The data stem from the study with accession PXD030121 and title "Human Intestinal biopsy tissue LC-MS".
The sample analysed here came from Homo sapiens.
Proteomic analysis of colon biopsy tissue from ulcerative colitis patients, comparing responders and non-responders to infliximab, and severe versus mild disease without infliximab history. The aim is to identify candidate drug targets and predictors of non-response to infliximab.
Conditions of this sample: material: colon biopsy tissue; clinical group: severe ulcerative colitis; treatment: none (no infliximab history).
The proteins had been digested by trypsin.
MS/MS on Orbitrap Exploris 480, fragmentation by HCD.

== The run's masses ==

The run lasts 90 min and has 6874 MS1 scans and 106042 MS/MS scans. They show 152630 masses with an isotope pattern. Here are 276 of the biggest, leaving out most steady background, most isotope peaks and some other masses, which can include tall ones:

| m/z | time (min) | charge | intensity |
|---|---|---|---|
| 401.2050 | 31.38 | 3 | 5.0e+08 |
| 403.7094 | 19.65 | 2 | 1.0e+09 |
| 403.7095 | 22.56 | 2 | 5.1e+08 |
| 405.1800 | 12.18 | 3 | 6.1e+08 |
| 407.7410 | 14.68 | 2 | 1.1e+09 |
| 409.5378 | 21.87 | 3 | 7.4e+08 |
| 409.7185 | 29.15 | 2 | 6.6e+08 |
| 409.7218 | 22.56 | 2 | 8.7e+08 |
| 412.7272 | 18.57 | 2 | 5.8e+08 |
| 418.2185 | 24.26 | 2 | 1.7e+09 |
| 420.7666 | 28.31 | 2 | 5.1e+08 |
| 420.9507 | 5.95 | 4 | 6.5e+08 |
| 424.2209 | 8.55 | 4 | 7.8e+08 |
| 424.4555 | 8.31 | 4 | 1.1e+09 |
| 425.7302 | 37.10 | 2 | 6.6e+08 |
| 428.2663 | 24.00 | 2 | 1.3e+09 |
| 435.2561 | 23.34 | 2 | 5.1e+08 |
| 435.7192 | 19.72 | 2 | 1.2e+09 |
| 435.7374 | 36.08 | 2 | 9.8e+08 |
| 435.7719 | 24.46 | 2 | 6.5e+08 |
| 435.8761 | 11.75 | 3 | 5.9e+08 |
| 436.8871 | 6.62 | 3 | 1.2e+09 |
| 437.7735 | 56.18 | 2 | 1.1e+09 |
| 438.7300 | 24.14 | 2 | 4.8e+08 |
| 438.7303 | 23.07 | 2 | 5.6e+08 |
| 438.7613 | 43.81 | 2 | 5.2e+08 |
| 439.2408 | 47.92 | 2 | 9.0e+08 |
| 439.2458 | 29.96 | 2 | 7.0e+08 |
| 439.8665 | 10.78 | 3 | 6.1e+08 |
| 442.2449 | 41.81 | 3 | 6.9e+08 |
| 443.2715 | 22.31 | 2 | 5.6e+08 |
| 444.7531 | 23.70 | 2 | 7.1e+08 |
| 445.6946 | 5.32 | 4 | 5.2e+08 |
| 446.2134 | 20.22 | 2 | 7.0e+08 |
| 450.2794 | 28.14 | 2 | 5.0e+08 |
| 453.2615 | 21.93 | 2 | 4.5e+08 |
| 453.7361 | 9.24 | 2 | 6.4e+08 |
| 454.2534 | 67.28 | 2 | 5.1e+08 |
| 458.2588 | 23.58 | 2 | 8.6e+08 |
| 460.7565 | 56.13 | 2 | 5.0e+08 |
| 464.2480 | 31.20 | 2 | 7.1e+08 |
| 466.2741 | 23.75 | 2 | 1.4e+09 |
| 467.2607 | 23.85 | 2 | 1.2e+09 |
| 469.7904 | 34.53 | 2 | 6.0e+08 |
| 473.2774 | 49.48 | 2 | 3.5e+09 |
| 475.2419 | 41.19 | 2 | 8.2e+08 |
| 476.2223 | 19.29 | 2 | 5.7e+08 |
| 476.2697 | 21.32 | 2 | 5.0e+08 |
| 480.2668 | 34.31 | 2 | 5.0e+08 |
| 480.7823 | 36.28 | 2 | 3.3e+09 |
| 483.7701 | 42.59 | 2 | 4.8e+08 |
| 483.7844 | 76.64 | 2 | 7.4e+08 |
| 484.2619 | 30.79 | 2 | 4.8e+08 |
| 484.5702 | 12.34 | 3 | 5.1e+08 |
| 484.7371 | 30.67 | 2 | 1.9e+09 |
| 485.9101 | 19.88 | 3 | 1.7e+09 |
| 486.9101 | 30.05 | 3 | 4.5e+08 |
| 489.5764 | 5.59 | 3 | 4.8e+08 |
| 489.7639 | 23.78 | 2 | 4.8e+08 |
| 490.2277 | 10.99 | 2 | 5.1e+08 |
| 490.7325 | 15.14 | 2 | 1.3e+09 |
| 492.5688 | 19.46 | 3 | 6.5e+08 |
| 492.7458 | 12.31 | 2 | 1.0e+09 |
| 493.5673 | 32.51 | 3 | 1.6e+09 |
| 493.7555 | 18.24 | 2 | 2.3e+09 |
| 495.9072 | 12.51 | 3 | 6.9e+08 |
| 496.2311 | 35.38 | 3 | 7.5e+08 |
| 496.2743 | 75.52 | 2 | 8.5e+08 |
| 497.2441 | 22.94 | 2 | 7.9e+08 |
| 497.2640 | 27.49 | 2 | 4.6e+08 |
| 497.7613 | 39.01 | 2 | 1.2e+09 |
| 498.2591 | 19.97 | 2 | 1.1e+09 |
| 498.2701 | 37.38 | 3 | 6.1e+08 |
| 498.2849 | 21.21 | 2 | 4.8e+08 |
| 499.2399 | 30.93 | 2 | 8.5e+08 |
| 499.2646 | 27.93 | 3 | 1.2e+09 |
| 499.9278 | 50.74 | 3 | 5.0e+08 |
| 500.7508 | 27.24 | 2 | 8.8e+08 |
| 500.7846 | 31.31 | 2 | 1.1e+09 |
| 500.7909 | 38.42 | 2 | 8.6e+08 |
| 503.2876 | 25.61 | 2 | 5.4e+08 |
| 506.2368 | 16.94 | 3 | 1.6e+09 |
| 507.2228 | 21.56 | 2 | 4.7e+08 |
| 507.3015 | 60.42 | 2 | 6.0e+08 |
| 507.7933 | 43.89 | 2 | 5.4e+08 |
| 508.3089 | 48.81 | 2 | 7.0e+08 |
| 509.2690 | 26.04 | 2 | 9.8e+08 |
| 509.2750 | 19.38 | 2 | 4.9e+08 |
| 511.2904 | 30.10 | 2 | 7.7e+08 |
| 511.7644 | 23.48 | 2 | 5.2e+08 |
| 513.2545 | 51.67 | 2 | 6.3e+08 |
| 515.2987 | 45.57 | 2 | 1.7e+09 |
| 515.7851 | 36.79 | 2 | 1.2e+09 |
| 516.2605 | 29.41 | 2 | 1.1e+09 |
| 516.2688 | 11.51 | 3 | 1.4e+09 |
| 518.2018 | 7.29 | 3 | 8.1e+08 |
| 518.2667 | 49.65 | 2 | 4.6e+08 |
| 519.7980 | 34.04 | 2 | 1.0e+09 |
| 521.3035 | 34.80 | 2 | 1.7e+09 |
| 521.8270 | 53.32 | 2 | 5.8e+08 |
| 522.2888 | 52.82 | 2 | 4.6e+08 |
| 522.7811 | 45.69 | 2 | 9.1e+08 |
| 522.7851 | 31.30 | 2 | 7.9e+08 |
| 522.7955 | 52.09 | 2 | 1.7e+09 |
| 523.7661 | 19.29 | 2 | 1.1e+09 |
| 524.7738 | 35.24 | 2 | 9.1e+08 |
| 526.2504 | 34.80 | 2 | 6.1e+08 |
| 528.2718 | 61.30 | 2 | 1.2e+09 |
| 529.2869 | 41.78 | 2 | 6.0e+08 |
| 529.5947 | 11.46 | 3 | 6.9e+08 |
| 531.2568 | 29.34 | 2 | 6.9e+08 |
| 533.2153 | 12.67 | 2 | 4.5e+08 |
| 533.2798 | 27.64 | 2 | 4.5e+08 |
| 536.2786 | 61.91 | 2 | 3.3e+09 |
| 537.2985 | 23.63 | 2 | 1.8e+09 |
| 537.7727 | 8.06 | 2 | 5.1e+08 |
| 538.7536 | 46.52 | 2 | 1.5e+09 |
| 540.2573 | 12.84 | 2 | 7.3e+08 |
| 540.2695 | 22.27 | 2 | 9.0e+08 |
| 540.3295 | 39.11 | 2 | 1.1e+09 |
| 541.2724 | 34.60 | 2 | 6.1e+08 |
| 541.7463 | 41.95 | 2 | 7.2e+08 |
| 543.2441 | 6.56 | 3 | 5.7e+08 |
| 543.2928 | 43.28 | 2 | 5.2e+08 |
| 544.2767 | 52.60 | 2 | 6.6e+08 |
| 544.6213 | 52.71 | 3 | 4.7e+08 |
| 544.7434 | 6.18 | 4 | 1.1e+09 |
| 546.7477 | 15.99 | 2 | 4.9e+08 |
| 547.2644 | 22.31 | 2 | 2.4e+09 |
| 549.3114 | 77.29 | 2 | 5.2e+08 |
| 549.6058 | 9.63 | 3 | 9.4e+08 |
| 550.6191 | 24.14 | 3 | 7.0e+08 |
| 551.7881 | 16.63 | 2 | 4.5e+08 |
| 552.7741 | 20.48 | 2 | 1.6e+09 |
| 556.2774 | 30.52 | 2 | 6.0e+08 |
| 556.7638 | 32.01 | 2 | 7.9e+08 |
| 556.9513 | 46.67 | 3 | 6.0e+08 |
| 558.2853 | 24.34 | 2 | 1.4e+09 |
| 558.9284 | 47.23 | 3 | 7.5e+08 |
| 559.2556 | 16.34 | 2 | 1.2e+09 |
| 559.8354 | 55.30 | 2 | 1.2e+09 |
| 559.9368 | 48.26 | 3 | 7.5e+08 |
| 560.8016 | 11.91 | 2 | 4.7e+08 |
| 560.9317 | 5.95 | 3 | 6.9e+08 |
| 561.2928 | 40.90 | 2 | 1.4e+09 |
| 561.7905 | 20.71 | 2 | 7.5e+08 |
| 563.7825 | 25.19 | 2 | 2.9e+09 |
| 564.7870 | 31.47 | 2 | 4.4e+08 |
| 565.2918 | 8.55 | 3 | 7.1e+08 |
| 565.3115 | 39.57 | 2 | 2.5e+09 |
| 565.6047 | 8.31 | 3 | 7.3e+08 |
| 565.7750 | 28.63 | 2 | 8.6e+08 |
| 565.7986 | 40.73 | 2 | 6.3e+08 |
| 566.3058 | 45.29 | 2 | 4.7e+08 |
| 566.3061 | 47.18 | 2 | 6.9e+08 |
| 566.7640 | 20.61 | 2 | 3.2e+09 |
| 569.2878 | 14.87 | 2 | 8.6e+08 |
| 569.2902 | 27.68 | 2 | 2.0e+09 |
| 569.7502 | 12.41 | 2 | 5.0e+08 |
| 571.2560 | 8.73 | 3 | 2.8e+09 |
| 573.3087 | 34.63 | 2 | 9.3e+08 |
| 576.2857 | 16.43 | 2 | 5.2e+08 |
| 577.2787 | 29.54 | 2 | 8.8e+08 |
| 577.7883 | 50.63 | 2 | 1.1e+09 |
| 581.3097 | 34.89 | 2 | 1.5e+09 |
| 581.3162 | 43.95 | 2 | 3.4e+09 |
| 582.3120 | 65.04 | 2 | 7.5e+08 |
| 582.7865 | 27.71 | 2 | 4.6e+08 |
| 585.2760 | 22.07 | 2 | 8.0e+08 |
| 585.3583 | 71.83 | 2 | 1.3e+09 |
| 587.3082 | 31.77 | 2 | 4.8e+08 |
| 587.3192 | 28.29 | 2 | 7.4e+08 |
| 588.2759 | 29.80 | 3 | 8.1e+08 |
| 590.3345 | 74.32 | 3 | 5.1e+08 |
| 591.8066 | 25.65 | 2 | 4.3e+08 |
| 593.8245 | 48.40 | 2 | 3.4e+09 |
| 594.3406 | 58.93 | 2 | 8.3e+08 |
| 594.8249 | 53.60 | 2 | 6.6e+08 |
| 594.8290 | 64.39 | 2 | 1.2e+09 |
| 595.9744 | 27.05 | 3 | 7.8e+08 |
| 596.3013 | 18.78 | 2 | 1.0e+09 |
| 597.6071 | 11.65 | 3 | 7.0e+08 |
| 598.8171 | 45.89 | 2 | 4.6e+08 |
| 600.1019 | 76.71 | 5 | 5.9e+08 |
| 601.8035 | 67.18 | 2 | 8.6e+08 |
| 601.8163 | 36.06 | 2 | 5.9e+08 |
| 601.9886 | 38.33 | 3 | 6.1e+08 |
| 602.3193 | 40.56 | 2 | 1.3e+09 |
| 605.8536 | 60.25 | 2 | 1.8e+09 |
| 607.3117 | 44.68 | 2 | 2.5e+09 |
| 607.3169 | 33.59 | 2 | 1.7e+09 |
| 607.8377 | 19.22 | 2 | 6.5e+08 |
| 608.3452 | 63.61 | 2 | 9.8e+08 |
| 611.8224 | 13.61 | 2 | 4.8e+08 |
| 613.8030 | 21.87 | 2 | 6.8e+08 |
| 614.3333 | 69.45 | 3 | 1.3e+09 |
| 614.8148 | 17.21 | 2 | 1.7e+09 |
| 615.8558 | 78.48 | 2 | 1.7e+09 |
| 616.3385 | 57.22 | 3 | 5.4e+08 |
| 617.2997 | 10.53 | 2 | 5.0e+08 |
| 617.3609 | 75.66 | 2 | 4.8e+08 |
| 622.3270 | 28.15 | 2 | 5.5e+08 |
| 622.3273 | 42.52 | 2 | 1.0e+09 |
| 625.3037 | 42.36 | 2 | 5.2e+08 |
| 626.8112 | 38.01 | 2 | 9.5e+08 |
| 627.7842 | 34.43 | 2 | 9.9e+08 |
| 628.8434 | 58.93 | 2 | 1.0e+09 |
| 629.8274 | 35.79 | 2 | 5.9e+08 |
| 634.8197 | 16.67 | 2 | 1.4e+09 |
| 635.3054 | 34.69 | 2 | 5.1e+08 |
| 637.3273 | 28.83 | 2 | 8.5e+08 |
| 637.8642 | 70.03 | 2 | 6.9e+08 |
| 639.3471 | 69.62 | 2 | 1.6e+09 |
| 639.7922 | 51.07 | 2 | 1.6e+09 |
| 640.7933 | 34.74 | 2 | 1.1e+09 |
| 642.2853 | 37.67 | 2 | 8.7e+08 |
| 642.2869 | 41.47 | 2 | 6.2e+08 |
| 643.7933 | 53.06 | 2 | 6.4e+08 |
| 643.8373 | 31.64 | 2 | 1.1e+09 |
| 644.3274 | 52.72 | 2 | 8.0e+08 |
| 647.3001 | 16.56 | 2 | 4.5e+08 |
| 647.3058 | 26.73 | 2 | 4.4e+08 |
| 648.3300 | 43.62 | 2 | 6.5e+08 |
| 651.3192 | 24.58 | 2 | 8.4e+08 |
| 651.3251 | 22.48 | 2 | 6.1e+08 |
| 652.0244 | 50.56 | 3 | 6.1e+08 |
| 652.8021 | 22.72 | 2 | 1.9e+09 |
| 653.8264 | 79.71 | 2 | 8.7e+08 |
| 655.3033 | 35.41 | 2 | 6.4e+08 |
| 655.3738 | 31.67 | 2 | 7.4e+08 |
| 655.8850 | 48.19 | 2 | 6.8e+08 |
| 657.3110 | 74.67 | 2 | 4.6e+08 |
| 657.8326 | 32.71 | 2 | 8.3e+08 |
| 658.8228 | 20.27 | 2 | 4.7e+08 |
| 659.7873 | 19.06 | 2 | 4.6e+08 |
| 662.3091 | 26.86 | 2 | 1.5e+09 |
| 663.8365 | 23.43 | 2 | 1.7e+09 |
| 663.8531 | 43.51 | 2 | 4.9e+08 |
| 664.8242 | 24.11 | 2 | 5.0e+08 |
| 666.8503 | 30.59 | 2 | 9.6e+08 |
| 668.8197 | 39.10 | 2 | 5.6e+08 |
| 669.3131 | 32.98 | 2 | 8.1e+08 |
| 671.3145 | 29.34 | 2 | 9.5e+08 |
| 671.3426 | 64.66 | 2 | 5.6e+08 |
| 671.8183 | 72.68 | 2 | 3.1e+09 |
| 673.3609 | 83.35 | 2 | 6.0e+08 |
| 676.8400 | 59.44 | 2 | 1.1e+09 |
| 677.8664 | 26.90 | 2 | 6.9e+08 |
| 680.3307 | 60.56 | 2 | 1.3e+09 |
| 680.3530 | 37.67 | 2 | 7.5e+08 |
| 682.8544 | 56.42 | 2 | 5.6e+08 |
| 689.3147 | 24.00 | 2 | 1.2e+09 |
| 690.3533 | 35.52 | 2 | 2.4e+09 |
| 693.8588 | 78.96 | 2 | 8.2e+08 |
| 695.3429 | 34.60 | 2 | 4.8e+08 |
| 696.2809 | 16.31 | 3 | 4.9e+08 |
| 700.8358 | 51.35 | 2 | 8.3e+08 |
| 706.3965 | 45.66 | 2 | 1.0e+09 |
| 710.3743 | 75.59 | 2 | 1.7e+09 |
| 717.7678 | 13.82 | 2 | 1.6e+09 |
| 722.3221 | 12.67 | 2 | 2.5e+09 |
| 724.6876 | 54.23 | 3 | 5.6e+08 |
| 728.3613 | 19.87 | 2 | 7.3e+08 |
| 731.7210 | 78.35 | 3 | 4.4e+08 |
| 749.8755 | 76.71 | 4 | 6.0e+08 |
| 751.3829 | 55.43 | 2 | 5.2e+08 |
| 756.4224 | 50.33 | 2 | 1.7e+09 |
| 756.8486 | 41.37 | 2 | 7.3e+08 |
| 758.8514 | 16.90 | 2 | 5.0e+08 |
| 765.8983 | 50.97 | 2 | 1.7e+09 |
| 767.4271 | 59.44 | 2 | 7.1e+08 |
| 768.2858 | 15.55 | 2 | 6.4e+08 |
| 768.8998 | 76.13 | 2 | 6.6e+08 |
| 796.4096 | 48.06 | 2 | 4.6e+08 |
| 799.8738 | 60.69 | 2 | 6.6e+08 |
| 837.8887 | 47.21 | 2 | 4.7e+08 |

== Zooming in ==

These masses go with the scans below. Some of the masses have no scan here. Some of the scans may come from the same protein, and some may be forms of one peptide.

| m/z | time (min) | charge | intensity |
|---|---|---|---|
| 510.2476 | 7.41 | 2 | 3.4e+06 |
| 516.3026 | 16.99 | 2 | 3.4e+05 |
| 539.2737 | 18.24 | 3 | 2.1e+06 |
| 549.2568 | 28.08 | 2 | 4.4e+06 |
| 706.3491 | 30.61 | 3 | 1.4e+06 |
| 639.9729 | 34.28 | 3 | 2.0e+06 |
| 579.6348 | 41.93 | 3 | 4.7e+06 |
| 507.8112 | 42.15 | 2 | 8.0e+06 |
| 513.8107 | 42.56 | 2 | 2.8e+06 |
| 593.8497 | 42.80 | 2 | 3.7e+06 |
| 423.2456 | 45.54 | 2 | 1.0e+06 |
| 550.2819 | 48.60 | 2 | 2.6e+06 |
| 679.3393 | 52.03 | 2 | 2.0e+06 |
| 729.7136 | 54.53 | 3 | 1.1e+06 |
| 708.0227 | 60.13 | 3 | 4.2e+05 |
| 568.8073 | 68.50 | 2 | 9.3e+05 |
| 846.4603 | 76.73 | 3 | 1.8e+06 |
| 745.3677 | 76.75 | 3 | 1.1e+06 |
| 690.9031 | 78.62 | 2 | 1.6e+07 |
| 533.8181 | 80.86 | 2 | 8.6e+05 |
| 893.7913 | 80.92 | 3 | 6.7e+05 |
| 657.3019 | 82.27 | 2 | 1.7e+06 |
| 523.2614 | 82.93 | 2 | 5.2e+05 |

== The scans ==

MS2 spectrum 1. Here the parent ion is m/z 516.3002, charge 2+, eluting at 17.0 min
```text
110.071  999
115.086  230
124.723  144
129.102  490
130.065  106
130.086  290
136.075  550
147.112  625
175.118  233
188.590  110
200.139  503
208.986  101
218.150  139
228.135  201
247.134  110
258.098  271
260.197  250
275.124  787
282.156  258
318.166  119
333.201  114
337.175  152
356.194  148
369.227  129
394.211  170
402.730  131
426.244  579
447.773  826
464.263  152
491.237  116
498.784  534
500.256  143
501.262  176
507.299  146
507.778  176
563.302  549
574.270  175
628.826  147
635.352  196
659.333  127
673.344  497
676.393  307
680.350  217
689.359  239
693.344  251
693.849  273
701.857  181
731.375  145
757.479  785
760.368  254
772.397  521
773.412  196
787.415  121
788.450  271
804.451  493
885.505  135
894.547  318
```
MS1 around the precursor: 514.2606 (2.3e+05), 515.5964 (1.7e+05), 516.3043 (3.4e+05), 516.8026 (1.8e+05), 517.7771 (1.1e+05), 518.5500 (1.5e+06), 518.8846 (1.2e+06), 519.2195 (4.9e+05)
Annotated peaks: 147.112 is y1, 260.197 is y2, 757.479 is y7, 894.547 is y8, 447.773 is y8^2+, 275.124 is b2, 574.270 is b5, 673.344 is b6, 337.175 is b6^2+, 772.397 is b7, 885.505 is b8, 129.102 is y1-18, 130.086 is y1-17, 247.134 is a2, 507.299 is prec-18^2+, 110.071 is immonium H
Potential peptides:
1. HHGLEVVIK | 99%

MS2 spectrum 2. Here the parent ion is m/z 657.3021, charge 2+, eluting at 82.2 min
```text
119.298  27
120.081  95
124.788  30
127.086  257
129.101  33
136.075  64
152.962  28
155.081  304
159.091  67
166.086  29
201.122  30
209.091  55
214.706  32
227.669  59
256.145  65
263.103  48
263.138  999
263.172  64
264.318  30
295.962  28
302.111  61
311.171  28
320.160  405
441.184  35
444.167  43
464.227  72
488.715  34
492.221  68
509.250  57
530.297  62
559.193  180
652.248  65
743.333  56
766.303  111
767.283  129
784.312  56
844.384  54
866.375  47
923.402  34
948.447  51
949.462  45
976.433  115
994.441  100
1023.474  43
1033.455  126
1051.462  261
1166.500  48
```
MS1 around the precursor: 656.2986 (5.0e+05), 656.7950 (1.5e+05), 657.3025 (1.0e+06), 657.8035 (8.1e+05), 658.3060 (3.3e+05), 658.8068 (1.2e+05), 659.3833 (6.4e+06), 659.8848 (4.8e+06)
Annotated peaks: 166.086 is y1, 263.138 is y2, 320.160 is y3, 530.297 is y5, 509.250 is b4, 784.312 is b6, 994.441 is b8, 1051.462 is b9, 209.091 is b2-17, 492.221 is b4-17, 652.248 is b5-17, 766.303 is b6-18, 767.283 is b6-17, 976.433 is b8-18, 1033.455 is b9-18, 1023.474 is a9, 127.086 is int GP-28, 155.081 is int GP, 444.167 is int PWC[Carbamidomethyl], 559.193 is int PWC[Carbamidomethyl]D, 120.081 is immonium F, 159.091 is immonium W
Potential peptides:
1. QPPWC[Carbamidomethyl]DPLGPF | 99%

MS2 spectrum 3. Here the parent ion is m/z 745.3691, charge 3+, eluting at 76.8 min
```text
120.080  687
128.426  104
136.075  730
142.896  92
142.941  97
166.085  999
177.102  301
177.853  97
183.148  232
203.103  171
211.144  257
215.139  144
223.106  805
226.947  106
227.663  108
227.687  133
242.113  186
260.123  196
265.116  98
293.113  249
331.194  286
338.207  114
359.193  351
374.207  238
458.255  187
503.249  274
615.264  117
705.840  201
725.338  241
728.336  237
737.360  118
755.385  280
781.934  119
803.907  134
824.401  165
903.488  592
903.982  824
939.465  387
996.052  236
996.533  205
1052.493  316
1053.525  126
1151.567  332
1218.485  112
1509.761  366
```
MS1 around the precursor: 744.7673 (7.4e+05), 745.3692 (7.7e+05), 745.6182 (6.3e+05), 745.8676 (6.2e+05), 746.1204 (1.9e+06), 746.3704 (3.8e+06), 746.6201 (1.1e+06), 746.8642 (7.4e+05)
Annotated peaks: 166.085 is y1, 223.106 is y2, 725.338 is y6, 203.103 is b2, 260.123 is b3, 359.193 is b4, 458.255 is b5, 705.840 is b15^2+, 1509.761 is b16, 755.385 is b16^2+, 803.907 is b17^2+, 242.113 is b3-18, 331.194 is a4, 183.148 is int PI-28, 211.144 is int PI, 265.116 is int YE-28, 293.113 is int YE, 374.207 is int PIY, 503.249 is int PIYE, 120.080 is immonium F, 136.075 is immonium Y
Potential peptides:
1. TTGVVLDSGDGVTHAVPIYEGF | 90%

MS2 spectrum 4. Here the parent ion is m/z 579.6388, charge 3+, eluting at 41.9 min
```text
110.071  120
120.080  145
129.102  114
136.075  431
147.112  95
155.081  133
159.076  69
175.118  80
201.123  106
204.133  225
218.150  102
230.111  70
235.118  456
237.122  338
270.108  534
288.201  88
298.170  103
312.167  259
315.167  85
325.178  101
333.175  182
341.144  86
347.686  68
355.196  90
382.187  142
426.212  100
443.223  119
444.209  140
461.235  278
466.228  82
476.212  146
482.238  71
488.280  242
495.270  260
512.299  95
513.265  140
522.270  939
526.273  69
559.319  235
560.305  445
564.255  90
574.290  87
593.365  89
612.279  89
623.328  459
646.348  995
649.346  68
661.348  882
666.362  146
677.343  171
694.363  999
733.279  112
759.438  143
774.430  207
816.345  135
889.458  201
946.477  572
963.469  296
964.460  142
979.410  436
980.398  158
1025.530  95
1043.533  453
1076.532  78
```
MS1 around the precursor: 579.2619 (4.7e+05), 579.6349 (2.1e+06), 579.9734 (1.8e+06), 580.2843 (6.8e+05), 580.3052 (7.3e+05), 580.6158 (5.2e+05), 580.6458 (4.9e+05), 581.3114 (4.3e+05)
Annotated peaks: 147.112 is y1, 204.133 is y2, 333.175 is y3, 461.235 is y4, 560.305 is y5, 661.348 is y6, 774.430 is y7, 889.458 is y8, 946.477 is y9, 1043.533 is y10, 522.270 is y10^2+, 235.118 is b2, 382.187 is b3, 495.270 is b4, 623.328 is b5, 312.167 is b5^2+, 694.363 is b6, 347.686 is b6^2+, 963.469 is b9, 482.238 is b9^2+, 129.102 is y1-18, 315.167 is y3-18, 443.223 is y4-18, 444.209 is y4-17, 1025.530 is y10-18, 513.265 is y10-18^2+, 677.343 is b6-17, 155.081 is int PG, 201.123 is int TV, 270.108 is int PGD, 341.144 is int APGD, 526.273 is int HFLQ, 110.071 is immonium H, 120.080 is immonium F
Potential peptides:
1. PHFLQAPGDLTVQEGK | 90%

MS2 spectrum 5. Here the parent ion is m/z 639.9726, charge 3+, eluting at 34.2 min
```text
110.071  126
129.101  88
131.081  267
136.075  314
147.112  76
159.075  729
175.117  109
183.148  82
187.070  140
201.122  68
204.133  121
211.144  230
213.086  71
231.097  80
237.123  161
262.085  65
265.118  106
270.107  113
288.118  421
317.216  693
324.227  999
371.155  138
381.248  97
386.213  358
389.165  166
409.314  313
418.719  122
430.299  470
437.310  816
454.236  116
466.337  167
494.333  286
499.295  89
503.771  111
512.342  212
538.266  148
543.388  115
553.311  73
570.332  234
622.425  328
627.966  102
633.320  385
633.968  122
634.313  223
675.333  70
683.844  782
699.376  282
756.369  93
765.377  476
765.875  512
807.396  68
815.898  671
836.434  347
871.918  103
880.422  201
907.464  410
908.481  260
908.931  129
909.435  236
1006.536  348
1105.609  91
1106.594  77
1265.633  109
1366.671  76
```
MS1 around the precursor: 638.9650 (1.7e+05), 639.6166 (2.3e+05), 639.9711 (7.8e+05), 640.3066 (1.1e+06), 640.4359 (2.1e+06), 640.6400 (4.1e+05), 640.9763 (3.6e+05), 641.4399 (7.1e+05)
Annotated peaks: 175.117 is y1, 386.213 is y3, 499.295 is y4, 570.332 is y5, 699.376 is y6, 836.434 is y7, 418.719 is y7^2+, 907.464 is y8, 454.236 is y8^2+, 1006.536 is y9, 503.771 is y9^2+, 1105.609 is y10, 553.311 is y10^2+, 1265.633 is y11, 633.320 is y11^2+, 1366.671 is y12, 683.844 is y12^2+, 765.377 is y13^2+, 815.898 is y14^2+, 880.422 is y15^2+, 908.931 is y16^2+, 159.075 is b2, 288.118 is b3, 389.165 is b4, 675.333 is y12-17^2+, 756.369 is y13-18^2+, 807.396 is y14-17^2+, 871.918 is y15-17^2+, 270.107 is b3-18, 371.155 is b4-18, 131.081 is a2, 633.968 is prec-18^3+, 183.148 is int LP-28, 187.070 is int GE, 211.144 is int LP, 213.086 is int ET-18, 231.097 is int ET, 237.123 is int TY-28, 262.085 is int TC[Carbamidomethyl], 265.118 is int TY, 110.071 is immonium H, 136.075 is immonium Y, 765.875 is y13^2+ isotope, 909.435 is y16^2+ isotope
Potential peptides:
1. TGETYTC[Carbamidomethyl]VVAHEALPNR | 99%

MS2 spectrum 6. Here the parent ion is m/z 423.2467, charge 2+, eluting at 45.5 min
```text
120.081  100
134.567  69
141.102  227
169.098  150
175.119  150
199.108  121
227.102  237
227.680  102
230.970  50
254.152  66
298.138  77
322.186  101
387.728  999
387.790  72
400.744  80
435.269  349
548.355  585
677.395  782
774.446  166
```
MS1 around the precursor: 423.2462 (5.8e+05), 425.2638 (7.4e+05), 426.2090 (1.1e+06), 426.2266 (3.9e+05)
Annotated peaks: 175.119 is y1, 322.186 is y2, 435.269 is y3, 548.355 is y4, 677.395 is y5, 774.446 is y6, 387.728 is y6^2+, 169.098 is b2, 298.138 is b3, 141.102 is a2, 199.108 is int PE-28, 227.102 is int PE, 120.081 is immonium F
Potential peptides:
1. APELLFR | 99%

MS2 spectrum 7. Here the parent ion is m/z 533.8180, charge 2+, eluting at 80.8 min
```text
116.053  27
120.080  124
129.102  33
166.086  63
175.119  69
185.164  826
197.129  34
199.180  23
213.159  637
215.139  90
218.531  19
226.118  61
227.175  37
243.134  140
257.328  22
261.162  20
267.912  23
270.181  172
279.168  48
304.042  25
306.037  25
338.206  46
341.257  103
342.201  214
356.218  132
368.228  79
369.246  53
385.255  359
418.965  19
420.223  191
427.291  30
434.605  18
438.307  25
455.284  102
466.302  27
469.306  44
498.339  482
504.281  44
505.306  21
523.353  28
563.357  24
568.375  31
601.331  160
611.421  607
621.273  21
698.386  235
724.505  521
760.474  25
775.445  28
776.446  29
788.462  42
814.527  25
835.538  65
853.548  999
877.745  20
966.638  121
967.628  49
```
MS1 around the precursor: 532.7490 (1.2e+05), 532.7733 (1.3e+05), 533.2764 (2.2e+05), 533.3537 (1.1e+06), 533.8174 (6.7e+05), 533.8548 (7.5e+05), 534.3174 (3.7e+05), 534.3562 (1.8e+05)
Annotated peaks: 166.086 is y1, 279.168 is y2, 504.281 is y4, 601.331 is y5, 698.386 is y6, 213.159 is b2, 270.181 is b3, 369.246 is b4, 466.302 is b5, 563.357 is b6, 788.462 is b8, 261.162 is y2-18, 185.164 is a2, 341.257 is a4, 438.307 is a5, 760.474 is a8, 420.223 is int PPPQ, 120.080 is immonium F
Potential peptides:
1. VLGVPPPQIF | 99%

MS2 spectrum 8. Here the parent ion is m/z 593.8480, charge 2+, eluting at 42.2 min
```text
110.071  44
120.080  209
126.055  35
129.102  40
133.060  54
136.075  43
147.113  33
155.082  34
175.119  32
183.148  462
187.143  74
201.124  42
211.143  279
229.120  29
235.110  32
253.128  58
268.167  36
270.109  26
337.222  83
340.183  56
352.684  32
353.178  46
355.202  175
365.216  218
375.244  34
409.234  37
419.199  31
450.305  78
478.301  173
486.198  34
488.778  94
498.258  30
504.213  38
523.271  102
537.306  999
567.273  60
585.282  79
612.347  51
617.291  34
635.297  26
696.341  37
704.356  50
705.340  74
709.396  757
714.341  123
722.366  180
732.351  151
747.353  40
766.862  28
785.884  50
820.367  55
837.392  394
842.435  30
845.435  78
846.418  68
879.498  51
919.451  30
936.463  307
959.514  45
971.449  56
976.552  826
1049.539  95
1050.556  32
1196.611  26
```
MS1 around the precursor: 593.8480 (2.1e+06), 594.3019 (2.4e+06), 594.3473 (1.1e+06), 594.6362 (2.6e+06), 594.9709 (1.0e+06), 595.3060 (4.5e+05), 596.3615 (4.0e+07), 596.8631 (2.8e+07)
Annotated peaks: 175.119 is y1, 612.347 is y6, 709.396 is y7, 355.202 is y7^2+, 879.498 is y9, 976.552 is y10, 488.778 is y10^2+, 537.306 is y11^2+, 211.143 is b2, 365.216 is b4, 478.301 is b5, 183.148 is a2, 337.222 is a4, 450.305 is a5, 155.082 is int PG, 268.167 is int PGI
Potential peptides:
1. IPPGIPPGVPSR | 99%

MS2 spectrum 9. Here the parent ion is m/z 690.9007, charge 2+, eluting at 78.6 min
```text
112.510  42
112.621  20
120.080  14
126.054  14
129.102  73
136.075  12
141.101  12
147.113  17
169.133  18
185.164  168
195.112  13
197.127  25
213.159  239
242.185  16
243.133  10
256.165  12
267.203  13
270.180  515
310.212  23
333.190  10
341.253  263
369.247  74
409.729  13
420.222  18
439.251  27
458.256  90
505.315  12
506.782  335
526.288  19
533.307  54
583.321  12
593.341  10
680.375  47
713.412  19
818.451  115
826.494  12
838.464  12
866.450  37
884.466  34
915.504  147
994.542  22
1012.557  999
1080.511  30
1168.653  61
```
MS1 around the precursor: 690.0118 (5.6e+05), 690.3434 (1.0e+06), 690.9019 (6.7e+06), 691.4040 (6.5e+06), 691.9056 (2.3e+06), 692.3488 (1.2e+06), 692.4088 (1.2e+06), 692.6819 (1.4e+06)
Relative to scan 7, this peptide measures about 314.17 Da heavier. Shared peaks include that scan's b2, b3 and b4. Shifted by that mass: that scan's y2 to 593.341 (y4 here), y4 to 818.451 (y6 here), y5 to 915.504 (y7 here), y6 to 1012.557 (y8 here).
Annotated peaks: 147.113 is y1, 333.190 is y2, 593.341 is y4, 818.451 is y6, 409.729 is y6^2+, 915.504 is y7, 458.256 is y7^2+, 1012.557 is y8, 506.782 is y8^2+, 1168.653 is y10, 213.159 is b2, 270.180 is b3, 369.247 is b4, 129.102 is y1-18, 185.164 is a2, 242.185 is a3, 341.253 is a4, 169.133 is int VP-28, 195.112 is int PP, 197.127 is int VP, 420.222 is int PPPQ, 533.307 is int PPPQI, 583.321 is int PPQIF, 680.375 is int PPPQIF, 120.080 is immonium F
Potential peptides:
1. VLGVPPPQIFWK | 99%

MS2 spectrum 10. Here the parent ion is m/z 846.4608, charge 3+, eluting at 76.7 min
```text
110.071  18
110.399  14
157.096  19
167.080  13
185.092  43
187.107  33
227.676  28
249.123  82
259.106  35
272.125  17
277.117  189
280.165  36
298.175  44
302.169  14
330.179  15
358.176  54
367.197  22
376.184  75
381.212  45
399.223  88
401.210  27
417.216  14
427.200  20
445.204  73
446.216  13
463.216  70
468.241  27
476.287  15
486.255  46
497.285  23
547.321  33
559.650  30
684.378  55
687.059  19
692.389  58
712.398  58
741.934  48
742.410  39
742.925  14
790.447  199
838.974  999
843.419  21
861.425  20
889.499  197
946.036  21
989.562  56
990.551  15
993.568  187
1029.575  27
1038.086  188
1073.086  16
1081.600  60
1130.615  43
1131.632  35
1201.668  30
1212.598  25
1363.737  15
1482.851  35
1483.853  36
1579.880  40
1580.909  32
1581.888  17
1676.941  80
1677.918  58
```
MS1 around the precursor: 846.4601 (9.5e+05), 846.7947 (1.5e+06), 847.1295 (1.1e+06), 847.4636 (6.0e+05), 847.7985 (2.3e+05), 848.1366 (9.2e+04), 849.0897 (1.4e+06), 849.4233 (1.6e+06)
Annotated peaks: 401.210 is y3, 712.398 is y6, 993.568 is y9, 497.285 is y9^2+, 1130.615 is y10, 1201.668 is y11, 1482.851 is y14, 741.934 is y14^2+, 1579.880 is y15, 790.447 is y15^2+, 1676.941 is y16, 838.974 is y16^2+, 889.499 is y17^2+, 946.036 is y18^2+, 989.562 is y19^2+, 1038.086 is y20^2+, 1081.600 is y21^2+, 277.117 is b2, 376.184 is b3, 463.216 is b4, 861.425 is b8, 1029.575 is y20-17^2+, 1073.086 is y21-17^2+, 259.106 is b2-18, 358.176 is b3-18, 445.204 is b4-18, 843.419 is b8-18, 249.123 is a2, 157.096 is int SP-28, 167.080 is int SP-18, 185.092 is int SP, 187.107 is int VS, 272.125 is int SPS, 280.165 is int PSL-18, 298.175 is int PSL, 302.169 is int SLT, 399.223 is int PSLT, 476.287 is int PPPAI, 547.321 is int PPPAIA, 110.071 is immonium H, 1483.853 is y14 isotope
Potential peptides:
1. EFVSPSLTPPPAIAHPALPTIPER | 99%

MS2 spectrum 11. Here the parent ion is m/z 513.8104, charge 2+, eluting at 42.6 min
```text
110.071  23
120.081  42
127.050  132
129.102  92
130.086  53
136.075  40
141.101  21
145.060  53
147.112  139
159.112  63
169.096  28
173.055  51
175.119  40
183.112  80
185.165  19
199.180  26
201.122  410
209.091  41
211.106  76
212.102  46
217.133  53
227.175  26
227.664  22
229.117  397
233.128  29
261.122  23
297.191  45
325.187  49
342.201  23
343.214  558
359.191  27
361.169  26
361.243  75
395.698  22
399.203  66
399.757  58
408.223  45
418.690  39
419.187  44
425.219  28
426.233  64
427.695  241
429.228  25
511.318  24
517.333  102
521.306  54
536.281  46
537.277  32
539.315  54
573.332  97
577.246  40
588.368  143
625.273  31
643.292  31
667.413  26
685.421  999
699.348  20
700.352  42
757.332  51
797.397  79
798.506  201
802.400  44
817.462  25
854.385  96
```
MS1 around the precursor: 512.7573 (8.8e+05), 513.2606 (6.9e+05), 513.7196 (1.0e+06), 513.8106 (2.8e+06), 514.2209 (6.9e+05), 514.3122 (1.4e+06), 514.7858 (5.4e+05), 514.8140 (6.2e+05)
Annotated peaks: 147.112 is y1, 361.243 is y3, 517.333 is y5, 588.368 is y6, 685.421 is y7, 343.214 is y7^2+, 798.506 is y8, 399.757 is y8^2+, 229.117 is b2, 342.201 is b3, 129.102 is y1-18, 130.086 is y1-17, 667.413 is y7-18, 211.106 is b2-18, 201.122 is a2, 141.101 is int PA-28, 169.096 is int PA, 325.187 is int PAGV, 426.233 is int PAGVT, 539.315 is int PAGVTI
Potential peptides:
1. EVLPAGVTIK | 99%

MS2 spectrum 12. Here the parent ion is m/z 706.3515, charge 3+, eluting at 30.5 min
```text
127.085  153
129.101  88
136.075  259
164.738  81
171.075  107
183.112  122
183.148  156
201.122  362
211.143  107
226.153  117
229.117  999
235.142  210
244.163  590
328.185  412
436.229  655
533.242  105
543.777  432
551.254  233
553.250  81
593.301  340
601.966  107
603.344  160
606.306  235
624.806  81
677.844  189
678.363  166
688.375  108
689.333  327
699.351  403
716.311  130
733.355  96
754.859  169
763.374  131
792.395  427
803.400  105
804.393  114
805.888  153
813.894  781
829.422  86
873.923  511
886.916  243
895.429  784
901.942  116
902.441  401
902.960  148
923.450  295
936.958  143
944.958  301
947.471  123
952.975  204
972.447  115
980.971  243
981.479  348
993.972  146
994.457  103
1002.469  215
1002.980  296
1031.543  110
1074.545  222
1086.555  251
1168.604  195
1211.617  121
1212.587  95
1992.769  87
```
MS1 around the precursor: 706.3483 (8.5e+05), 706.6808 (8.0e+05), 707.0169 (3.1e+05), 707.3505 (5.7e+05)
Annotated peaks: 244.163 is y2, 603.344 is y5, 1074.545 is y9, 1211.617 is y10, 606.306 is y10^2+, 699.351 is y11^2+, 763.374 is y12^2+, 813.894 is y13^2+, 895.429 is y14^2+, 944.958 is y15^2+, 1002.469 is y16^2+, 229.117 is b2, 328.185 is b3, 129.101 is y1-18, 226.153 is y2-18, 754.859 is y12-17^2+, 886.916 is y14-17^2+, 993.972 is y16-17^2+, 201.122 is a2, 553.250 is int TQWH, 136.075 is immonium Y
Potential peptides:
1. LDVYTQWHQQSQSTK[Carbamyl]PK | 70%
2. anything else | 30%

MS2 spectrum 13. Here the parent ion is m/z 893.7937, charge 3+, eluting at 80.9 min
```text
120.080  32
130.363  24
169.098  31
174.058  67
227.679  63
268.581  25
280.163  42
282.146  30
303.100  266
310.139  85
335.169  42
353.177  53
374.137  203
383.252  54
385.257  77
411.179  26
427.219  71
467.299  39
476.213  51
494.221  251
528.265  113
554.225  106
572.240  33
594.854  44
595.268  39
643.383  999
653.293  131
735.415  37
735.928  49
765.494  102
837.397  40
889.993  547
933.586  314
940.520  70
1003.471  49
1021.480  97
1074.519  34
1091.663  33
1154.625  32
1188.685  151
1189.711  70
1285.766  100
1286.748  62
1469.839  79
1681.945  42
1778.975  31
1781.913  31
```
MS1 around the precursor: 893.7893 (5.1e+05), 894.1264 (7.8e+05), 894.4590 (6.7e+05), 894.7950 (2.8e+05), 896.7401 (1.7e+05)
Annotated peaks: 385.257 is y3, 765.494 is y7, 383.252 is y7^2+, 933.586 is y9, 467.299 is y9^2+, 1091.663 is y11, 594.854 is y12^2+, 1285.766 is y13, 643.383 is y13^2+, 1469.839 is y15, 735.415 is y15^2+, 1681.945 is y17, 1778.975 is y18, 889.993 is y18^2+, 940.520 is y19^2+, 174.058 is b1, 303.100 is b2, 374.137 is b3, 572.240 is b5, 554.225 is b5-18, 653.293 is b6-18, 169.098 is int AP, 282.146 is int PSP, 310.139 is int PPD, 427.219 is int PTVE, 494.221 is int PPDPS, 528.265 is int PTVET
Potential peptides:
1. [Acetyl]-MEAPTVETPPDPSPPSAPAPALVPLR | 99%

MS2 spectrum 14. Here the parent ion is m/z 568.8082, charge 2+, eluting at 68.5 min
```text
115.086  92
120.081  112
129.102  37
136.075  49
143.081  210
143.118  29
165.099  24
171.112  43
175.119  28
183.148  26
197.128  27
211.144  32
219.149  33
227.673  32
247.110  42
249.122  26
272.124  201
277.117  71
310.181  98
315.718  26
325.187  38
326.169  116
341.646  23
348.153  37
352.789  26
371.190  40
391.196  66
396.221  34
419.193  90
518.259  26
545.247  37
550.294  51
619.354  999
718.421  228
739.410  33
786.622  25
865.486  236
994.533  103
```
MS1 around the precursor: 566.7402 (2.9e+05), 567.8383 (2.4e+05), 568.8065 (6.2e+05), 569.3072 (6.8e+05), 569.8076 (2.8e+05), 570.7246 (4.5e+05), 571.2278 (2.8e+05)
Annotated peaks: 175.119 is y1, 619.354 is y5, 310.181 is y5^2+, 718.421 is y6, 865.486 is y7, 994.533 is y8, 143.081 is b2, 272.124 is b3, 419.193 is b4, 518.259 is b5, 115.086 is a2, 391.196 is a4, 197.128 is int VP, 249.122 is int EF-28, 277.117 is int EF, 348.153 is int AEF, 120.081 is immonium F
Potential peptides:
1. AAEFVPSFLR | 99%

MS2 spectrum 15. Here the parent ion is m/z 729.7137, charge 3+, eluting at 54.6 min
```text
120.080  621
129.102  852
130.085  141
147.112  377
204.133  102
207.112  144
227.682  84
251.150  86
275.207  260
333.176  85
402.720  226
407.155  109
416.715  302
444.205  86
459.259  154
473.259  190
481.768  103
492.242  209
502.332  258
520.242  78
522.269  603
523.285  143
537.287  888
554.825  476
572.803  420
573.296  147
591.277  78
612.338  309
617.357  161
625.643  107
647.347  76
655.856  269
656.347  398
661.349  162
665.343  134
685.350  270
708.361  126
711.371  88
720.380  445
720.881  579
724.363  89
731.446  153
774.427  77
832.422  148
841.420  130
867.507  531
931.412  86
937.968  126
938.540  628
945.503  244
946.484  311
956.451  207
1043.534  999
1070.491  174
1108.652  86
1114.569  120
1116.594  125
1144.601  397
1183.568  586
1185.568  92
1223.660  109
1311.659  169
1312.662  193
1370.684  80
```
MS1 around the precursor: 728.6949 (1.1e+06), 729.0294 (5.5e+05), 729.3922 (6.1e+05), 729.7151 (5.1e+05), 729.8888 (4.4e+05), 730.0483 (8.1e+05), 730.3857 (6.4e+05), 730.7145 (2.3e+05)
Against scan 4, the neutral mass is about 450.22 Da heavier. The peaks in common include scan 4's y1, y2, y3, y6, y7, y9, y10 and y10^2+. Shifted by that mass, divided by the ion's charge: scan 4's b2 to 685.350 (b5 here), b3 to 832.422 (b6 here), b4 to 945.503 (b7 here), b5^2+ to 537.287 (b8^2+ here), b6 to 1144.601 (b9 here).
Annotated peaks: 147.112 is y1, 204.133 is y2, 333.176 is y3, 661.349 is y6, 774.427 is y7, 946.484 is y9, 1043.534 is y10, 522.269 is y10^2+, 1114.569 is y11, 685.350 is b5, 832.422 is b6, 416.715 is b6^2+, 945.503 is b7, 473.259 is b7^2+, 537.287 is b8^2+, 1144.601 is b9, 572.803 is b9^2+, 129.102 is y1-18, 130.085 is y1-17, 444.205 is y4-17, 120.080 is immonium F
Potential peptides:
1. FFRPHFLQAPGDLTVQEGK | 99%

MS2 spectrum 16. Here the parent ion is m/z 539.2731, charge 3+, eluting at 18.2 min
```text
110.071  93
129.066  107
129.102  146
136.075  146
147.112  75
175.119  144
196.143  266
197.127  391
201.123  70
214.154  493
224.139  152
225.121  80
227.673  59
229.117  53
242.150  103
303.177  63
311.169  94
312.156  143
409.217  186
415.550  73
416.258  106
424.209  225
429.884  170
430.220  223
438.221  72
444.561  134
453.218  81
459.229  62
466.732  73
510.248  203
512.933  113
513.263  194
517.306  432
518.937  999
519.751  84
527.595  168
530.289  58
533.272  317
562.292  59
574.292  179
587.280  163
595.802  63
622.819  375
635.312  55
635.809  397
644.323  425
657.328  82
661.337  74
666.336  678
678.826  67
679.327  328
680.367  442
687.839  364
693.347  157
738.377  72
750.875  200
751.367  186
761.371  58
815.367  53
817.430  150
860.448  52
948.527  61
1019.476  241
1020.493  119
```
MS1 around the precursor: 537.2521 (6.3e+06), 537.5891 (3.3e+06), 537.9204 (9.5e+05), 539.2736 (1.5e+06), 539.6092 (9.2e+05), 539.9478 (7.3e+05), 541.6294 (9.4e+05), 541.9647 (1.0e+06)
Annotated peaks: 175.119 is y1, 303.177 is y2, 416.258 is y3, 517.306 is y4, 680.367 is y5, 817.430 is y6, 409.217 is y6^2+, 466.732 is y7^2+, 1019.476 is y8, 510.248 is y8^2+, 595.802 is y9^2+, 644.323 is y10^2+, 429.884 is y10^3+, 687.839 is y11^2+, 242.150 is b2, 657.328 is b11^2+, 587.280 is y9-17^2+, 635.312 is y10-18^2+, 635.809 is y10-17^2+, 678.826 is y11-18^2+, 679.327 is y11-17^2+, 224.139 is b2-18, 225.121 is b2-17, 311.169 is b3-18, 312.156 is b3-17, 214.154 is a2, 533.272 is prec-18^3+, 201.123 is int IS, 110.071 is immonium H, 136.075 is immonium Y, 430.220 is y10^3+ isotope
Potential peptides:
1. QISPK[Carbamyl]SDHYTIQR | 85%
2. anything else | 15%

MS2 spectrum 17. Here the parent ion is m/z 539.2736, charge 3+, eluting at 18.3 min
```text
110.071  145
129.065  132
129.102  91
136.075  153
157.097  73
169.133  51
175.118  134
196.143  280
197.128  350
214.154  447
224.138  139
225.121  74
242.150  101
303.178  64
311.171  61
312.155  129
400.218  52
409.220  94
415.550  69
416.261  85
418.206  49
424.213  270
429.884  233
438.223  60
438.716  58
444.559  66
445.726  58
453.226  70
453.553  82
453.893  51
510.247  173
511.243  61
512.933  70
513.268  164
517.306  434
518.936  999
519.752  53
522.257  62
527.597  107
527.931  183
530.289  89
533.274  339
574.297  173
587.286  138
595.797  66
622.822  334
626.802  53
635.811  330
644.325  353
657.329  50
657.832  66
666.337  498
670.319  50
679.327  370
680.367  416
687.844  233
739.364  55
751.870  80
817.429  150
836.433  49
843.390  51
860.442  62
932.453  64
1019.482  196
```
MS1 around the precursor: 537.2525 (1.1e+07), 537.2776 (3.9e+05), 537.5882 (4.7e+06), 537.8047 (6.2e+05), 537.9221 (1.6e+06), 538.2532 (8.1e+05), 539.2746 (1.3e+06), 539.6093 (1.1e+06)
Same precursor as scan 16 and at about the same time. Shared peaks include scan 16's y6, y6^2+, y8, y8^2+, y9^2+, y10^2+, y10^3+ and y11^2+.
Annotated peaks: 175.118 is y1, 303.178 is y2, 416.261 is y3, 517.306 is y4, 680.367 is y5, 817.429 is y6, 409.220 is y6^2+, 932.453 is y7, 1019.482 is y8, 510.247 is y8^2+, 595.797 is y9^2+, 644.325 is y10^2+, 429.884 is y10^3+, 687.844 is y11^2+, 242.150 is b2, 657.329 is b11^2+, 400.218 is y6-18^2+, 587.286 is y9-17^2+, 635.811 is y10-17^2+, 679.327 is y11-17^2+, 224.138 is b2-18, 225.121 is b2-17, 311.171 is b3-18, 312.155 is b3-17, 214.154 is a2, 533.274 is prec-18^3+, 110.071 is immonium H, 136.075 is immonium Y, 657.832 is b11^2+ isotope
Potential peptides:
1. QISPK[Carbamyl]SDHYTIQR | 90%

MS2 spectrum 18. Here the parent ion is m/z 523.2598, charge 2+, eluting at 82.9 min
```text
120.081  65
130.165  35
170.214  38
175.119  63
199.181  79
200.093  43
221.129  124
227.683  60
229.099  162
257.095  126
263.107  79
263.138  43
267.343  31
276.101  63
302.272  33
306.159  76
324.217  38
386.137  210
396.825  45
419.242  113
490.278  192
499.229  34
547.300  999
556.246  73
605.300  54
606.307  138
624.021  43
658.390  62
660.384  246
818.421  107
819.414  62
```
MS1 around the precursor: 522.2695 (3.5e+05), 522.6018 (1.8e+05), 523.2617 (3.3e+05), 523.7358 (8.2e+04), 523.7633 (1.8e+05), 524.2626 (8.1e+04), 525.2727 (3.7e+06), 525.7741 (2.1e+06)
Annotated peaks: 175.119 is y1, 306.159 is y2, 419.242 is y3, 490.278 is y4, 547.300 is y5, 660.384 is y6, 257.095 is b2, 386.137 is b3, 556.246 is b5, 229.099 is a2
Potential peptides:
1. C[Pyro-carbamidomethyl]LEIGALMR | 75%
2. anything else | 25%

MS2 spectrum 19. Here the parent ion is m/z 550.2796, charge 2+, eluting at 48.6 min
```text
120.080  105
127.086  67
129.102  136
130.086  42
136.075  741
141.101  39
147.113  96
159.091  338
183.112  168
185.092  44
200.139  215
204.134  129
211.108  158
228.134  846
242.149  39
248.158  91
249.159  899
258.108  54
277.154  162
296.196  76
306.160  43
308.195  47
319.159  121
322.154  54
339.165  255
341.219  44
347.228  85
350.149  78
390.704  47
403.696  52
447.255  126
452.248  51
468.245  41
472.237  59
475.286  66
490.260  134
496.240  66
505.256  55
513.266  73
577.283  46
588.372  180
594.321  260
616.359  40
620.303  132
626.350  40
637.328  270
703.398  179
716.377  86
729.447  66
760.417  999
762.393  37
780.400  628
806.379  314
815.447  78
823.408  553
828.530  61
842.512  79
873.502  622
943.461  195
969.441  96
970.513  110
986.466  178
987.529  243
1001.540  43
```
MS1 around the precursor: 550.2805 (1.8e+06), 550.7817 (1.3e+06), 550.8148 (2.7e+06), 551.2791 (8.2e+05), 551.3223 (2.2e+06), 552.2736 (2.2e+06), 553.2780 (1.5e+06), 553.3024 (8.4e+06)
Annotated peaks: 147.113 is y1, 204.134 is y2, 319.159 is y3, 490.260 is y4, 637.328 is y5, 823.408 is y6, 986.466 is y7, 277.154 is b2, 129.102 is y1-18, 130.086 is y1-17, 620.303 is y5-17, 806.379 is y6-17, 403.696 is y6-17^2+, 969.441 is y7-17, 249.159 is a2, 505.256 is int WFK[Carbamyl], 120.080 is immonium F, 136.075 is immonium Y, 159.091 is immonium W
Potential peptides:
1. IYWFK[Carbamyl]DGK | 90%

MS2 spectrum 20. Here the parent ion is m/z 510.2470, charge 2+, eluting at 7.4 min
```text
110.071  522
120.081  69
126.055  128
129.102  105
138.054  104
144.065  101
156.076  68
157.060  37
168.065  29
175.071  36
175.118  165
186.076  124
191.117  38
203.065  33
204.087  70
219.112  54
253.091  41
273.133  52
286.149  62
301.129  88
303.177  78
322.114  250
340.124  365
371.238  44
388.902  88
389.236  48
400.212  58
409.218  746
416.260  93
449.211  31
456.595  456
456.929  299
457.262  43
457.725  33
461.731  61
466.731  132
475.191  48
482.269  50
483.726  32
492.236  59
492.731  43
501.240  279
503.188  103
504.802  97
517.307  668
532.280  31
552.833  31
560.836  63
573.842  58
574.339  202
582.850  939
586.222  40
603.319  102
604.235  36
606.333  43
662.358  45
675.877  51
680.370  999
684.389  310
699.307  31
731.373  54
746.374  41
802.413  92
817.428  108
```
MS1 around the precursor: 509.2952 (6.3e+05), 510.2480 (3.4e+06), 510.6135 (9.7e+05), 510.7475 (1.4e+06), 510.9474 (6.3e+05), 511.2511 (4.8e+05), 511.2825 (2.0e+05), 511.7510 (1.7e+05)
Compared with scan 16, this peptide measures about 596.32 Da lighter. The peaks in common include scan 16's y1, y2, y3, y4, y5, y6, y6^2+ and y7^2+.
Annotated peaks: 175.118 is y1, 303.177 is y2, 416.260 is y3, 517.307 is y4, 680.370 is y5, 817.428 is y6, 409.218 is y6^2+, 466.731 is y7^2+, 203.065 is b2, 340.124 is b3, 503.188 is b4, 604.235 is b5, 286.149 is y2-17, 662.358 is y5-18, 400.212 is y6-18^2+, 457.725 is y7-18^2+, 322.114 is b3-18, 586.222 is b5-18, 699.307 is b6-18, 175.071 is a2, 475.191 is a4, 501.240 is prec-18^2+, 253.091 is int DH, 273.133 is int HY-28, 301.129 is int HY, 110.071 is immonium H
Potential peptides:
1. SDHYTIQR | 99%

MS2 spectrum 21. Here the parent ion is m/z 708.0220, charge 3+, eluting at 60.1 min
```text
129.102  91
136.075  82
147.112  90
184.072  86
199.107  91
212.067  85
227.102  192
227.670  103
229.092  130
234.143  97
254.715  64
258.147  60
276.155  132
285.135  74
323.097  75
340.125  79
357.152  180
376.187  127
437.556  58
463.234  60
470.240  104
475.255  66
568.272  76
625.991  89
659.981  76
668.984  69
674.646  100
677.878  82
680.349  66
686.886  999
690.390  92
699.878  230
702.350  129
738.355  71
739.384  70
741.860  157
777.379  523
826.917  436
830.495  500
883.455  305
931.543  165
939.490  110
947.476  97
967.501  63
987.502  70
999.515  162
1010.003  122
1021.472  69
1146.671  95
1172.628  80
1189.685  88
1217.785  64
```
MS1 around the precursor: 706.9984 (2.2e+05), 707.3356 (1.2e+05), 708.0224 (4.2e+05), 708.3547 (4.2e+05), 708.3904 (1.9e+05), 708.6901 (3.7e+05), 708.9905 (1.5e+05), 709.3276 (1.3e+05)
Annotated peaks: 147.112 is y1, 276.155 is y2, 741.860 is y13^2+, 777.379 is y14^2+, 826.917 is y15^2+, 883.455 is y16^2+, 947.476 is y17^2+, 229.092 is b2, 357.152 is b3, 470.240 is b4, 129.102 is y1-18, 258.147 is y2-18, 212.067 is b2-17, 340.125 is b3-17, 702.350 is prec-17^3+, 136.075 is immonium Y
Potential peptides:
1. NNQLVAGYLQGPNVNLEEK + a sodium ion in place of a proton (+21.982 Da) (site open) | 40%
2. anything else | 60%

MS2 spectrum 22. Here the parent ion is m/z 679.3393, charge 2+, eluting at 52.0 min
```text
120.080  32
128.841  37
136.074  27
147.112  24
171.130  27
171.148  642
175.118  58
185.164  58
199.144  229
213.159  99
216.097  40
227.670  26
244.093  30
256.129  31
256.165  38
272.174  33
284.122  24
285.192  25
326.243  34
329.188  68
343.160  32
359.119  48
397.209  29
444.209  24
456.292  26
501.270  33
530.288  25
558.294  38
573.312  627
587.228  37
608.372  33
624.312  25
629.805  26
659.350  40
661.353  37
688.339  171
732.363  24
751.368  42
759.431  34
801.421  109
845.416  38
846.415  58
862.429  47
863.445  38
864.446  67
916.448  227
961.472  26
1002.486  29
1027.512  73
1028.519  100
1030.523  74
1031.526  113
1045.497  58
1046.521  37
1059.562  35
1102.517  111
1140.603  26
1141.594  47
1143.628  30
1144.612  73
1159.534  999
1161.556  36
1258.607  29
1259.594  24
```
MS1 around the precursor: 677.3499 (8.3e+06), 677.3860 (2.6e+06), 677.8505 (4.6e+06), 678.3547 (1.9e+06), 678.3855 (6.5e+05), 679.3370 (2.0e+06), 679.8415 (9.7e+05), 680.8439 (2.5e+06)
Annotated peaks: 175.118 is y1, 272.174 is y2, 329.188 is y3, 573.312 is y5, 688.339 is y6, 801.421 is y7, 916.448 is y8, 1045.497 is y9, 1102.517 is y10, 1159.534 is y11, 1258.607 is y12, 629.805 is y12^2+, 199.144 is b2, 256.165 is b3, 171.148 is a2, 244.093 is int GGE, 343.160 is int VGGE, 359.119 is int GGED, 120.080 is immonium F
Potential peptides:
1. VVGGEDLDPFGPR | 99%

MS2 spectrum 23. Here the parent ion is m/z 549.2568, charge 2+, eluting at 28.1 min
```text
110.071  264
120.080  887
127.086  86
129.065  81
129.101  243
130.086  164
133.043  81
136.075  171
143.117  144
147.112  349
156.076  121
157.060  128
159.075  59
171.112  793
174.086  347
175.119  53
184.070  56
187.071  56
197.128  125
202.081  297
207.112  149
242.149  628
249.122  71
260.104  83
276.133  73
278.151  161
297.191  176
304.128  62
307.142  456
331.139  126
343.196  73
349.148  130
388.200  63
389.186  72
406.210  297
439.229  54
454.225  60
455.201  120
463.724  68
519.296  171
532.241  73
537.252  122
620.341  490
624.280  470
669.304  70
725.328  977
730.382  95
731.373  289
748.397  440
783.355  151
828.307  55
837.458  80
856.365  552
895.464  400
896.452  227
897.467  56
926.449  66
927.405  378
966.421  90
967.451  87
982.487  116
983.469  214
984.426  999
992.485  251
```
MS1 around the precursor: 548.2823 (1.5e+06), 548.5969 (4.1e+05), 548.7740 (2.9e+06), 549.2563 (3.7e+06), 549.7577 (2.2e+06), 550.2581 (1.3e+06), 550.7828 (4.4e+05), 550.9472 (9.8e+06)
Annotated peaks: 147.112 is y1, 307.142 is y2, 406.210 is y3, 537.252 is y4, 624.280 is y5, 725.328 is y6, 856.365 is y7, 927.405 is y8, 984.426 is y9, 171.112 is b2, 242.149 is b3, 129.101 is y1-18, 130.086 is y1-17, 388.200 is y3-18, 389.186 is y3-17, 304.128 is y5-17^2+, 455.201 is y8-18^2+, 966.421 is y9-18, 143.117 is a2, 129.065 is int GA, 260.104 is int VC[Carbamidomethyl], 133.043 is immonium C(cam)
Potential peptides:
1. LGAMTSMVC[Carbamidomethyl]K | 99%

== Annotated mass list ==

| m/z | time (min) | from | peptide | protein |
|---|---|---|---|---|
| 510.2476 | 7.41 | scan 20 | SDHYTIQR | PALLD |
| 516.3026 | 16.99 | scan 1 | HHGLEVVIK | USF1 |
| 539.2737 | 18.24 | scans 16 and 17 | QISPK[Carbamyl]SDHYTIQR | PALLD |
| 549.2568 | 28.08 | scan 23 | LGAMTSMVC[Carbamidomethyl]K | RBKS |
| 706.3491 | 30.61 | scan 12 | LDVYTQWHQQSQSTK[Carbamyl]PK (uncertain) | PALLD, if the peptide is right |
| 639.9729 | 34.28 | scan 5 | TGETYTC[Carbamidomethyl]VVAHEALPNR | IGHM |
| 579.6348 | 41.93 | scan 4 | PHFLQAPGDLTVQEGK | PALLD |
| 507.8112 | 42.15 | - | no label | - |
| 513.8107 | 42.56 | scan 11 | EVLPAGVTIK | NFATC2 |
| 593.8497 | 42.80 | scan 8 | IPPGIPPGVPSR | DNM2 |
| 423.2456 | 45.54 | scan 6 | APELLFR | ACTR1A |
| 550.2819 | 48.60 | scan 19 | IYWFK[Carbamyl]DGK | PALLD |
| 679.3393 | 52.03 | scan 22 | VVGGEDLDPFGPR | PSMF1 |
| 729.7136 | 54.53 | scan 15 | FFRPHFLQAPGDLTVQEGK | PALLD |
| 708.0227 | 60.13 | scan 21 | NNQLVAGYLQGPNVNLEEK with a sodium ion in place of a proton (+21.982 Da) (unlocalised) (only a guess) | IL1RN, if the peptide is right |
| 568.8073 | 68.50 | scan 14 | AAEFVPSFLR | GSPT1 (or a close relative) |
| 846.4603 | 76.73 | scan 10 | EFVSPSLTPPPAIAHPALPTIPER | URI1 |
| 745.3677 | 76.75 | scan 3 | TTGVVLDSGDGVTHAVPIYEGF | ACTR1A (or a close relative) |
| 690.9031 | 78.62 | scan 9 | VLGVPPPQIFWK | PALLD |
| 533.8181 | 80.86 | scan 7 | VLGVPPPQIF | PALLD |
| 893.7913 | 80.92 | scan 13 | [Acetyl]-MEAPTVETPPDPSPPSAPAPALVPLR | URI1 |
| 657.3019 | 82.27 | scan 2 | QPPWC[Carbamidomethyl]DPLGPF | PSMF1 |
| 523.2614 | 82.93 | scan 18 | C[Pyro-carbamidomethyl]LEIGALMR (uncertain) | TRIOBP, if the peptide is right |

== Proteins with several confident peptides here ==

- Scans 2 and 22: 2 peptides of Proteasome inhibitor PI31 subunit (PSMF1, Q92530). These scans cover residues 181-204 of its 271 residues.
- Scans 3 and 6: 2 peptides of Alpha-centractin (ACTR1A, P61163). These scans cover residues 153-174 and 258-264 of its 376 residues. 1 of the peptides could also come from a close relative.
- Scans 4, 7, 9, 15, 16, 17, 19 and 20: 7 peptides of Palladin (PALLD, Q8WX93). These scans cover residues 1032-1052, 1132-1150 and 1257-1268 of its 1383 residues. Scan 12 may belong here too.
- Scans 10 and 13: 2 peptides of Unconventional prefoldin RPB5 interactor 1 (URI1, O94763). These scans cover residues 1-26 and 485-508 of its 535 residues.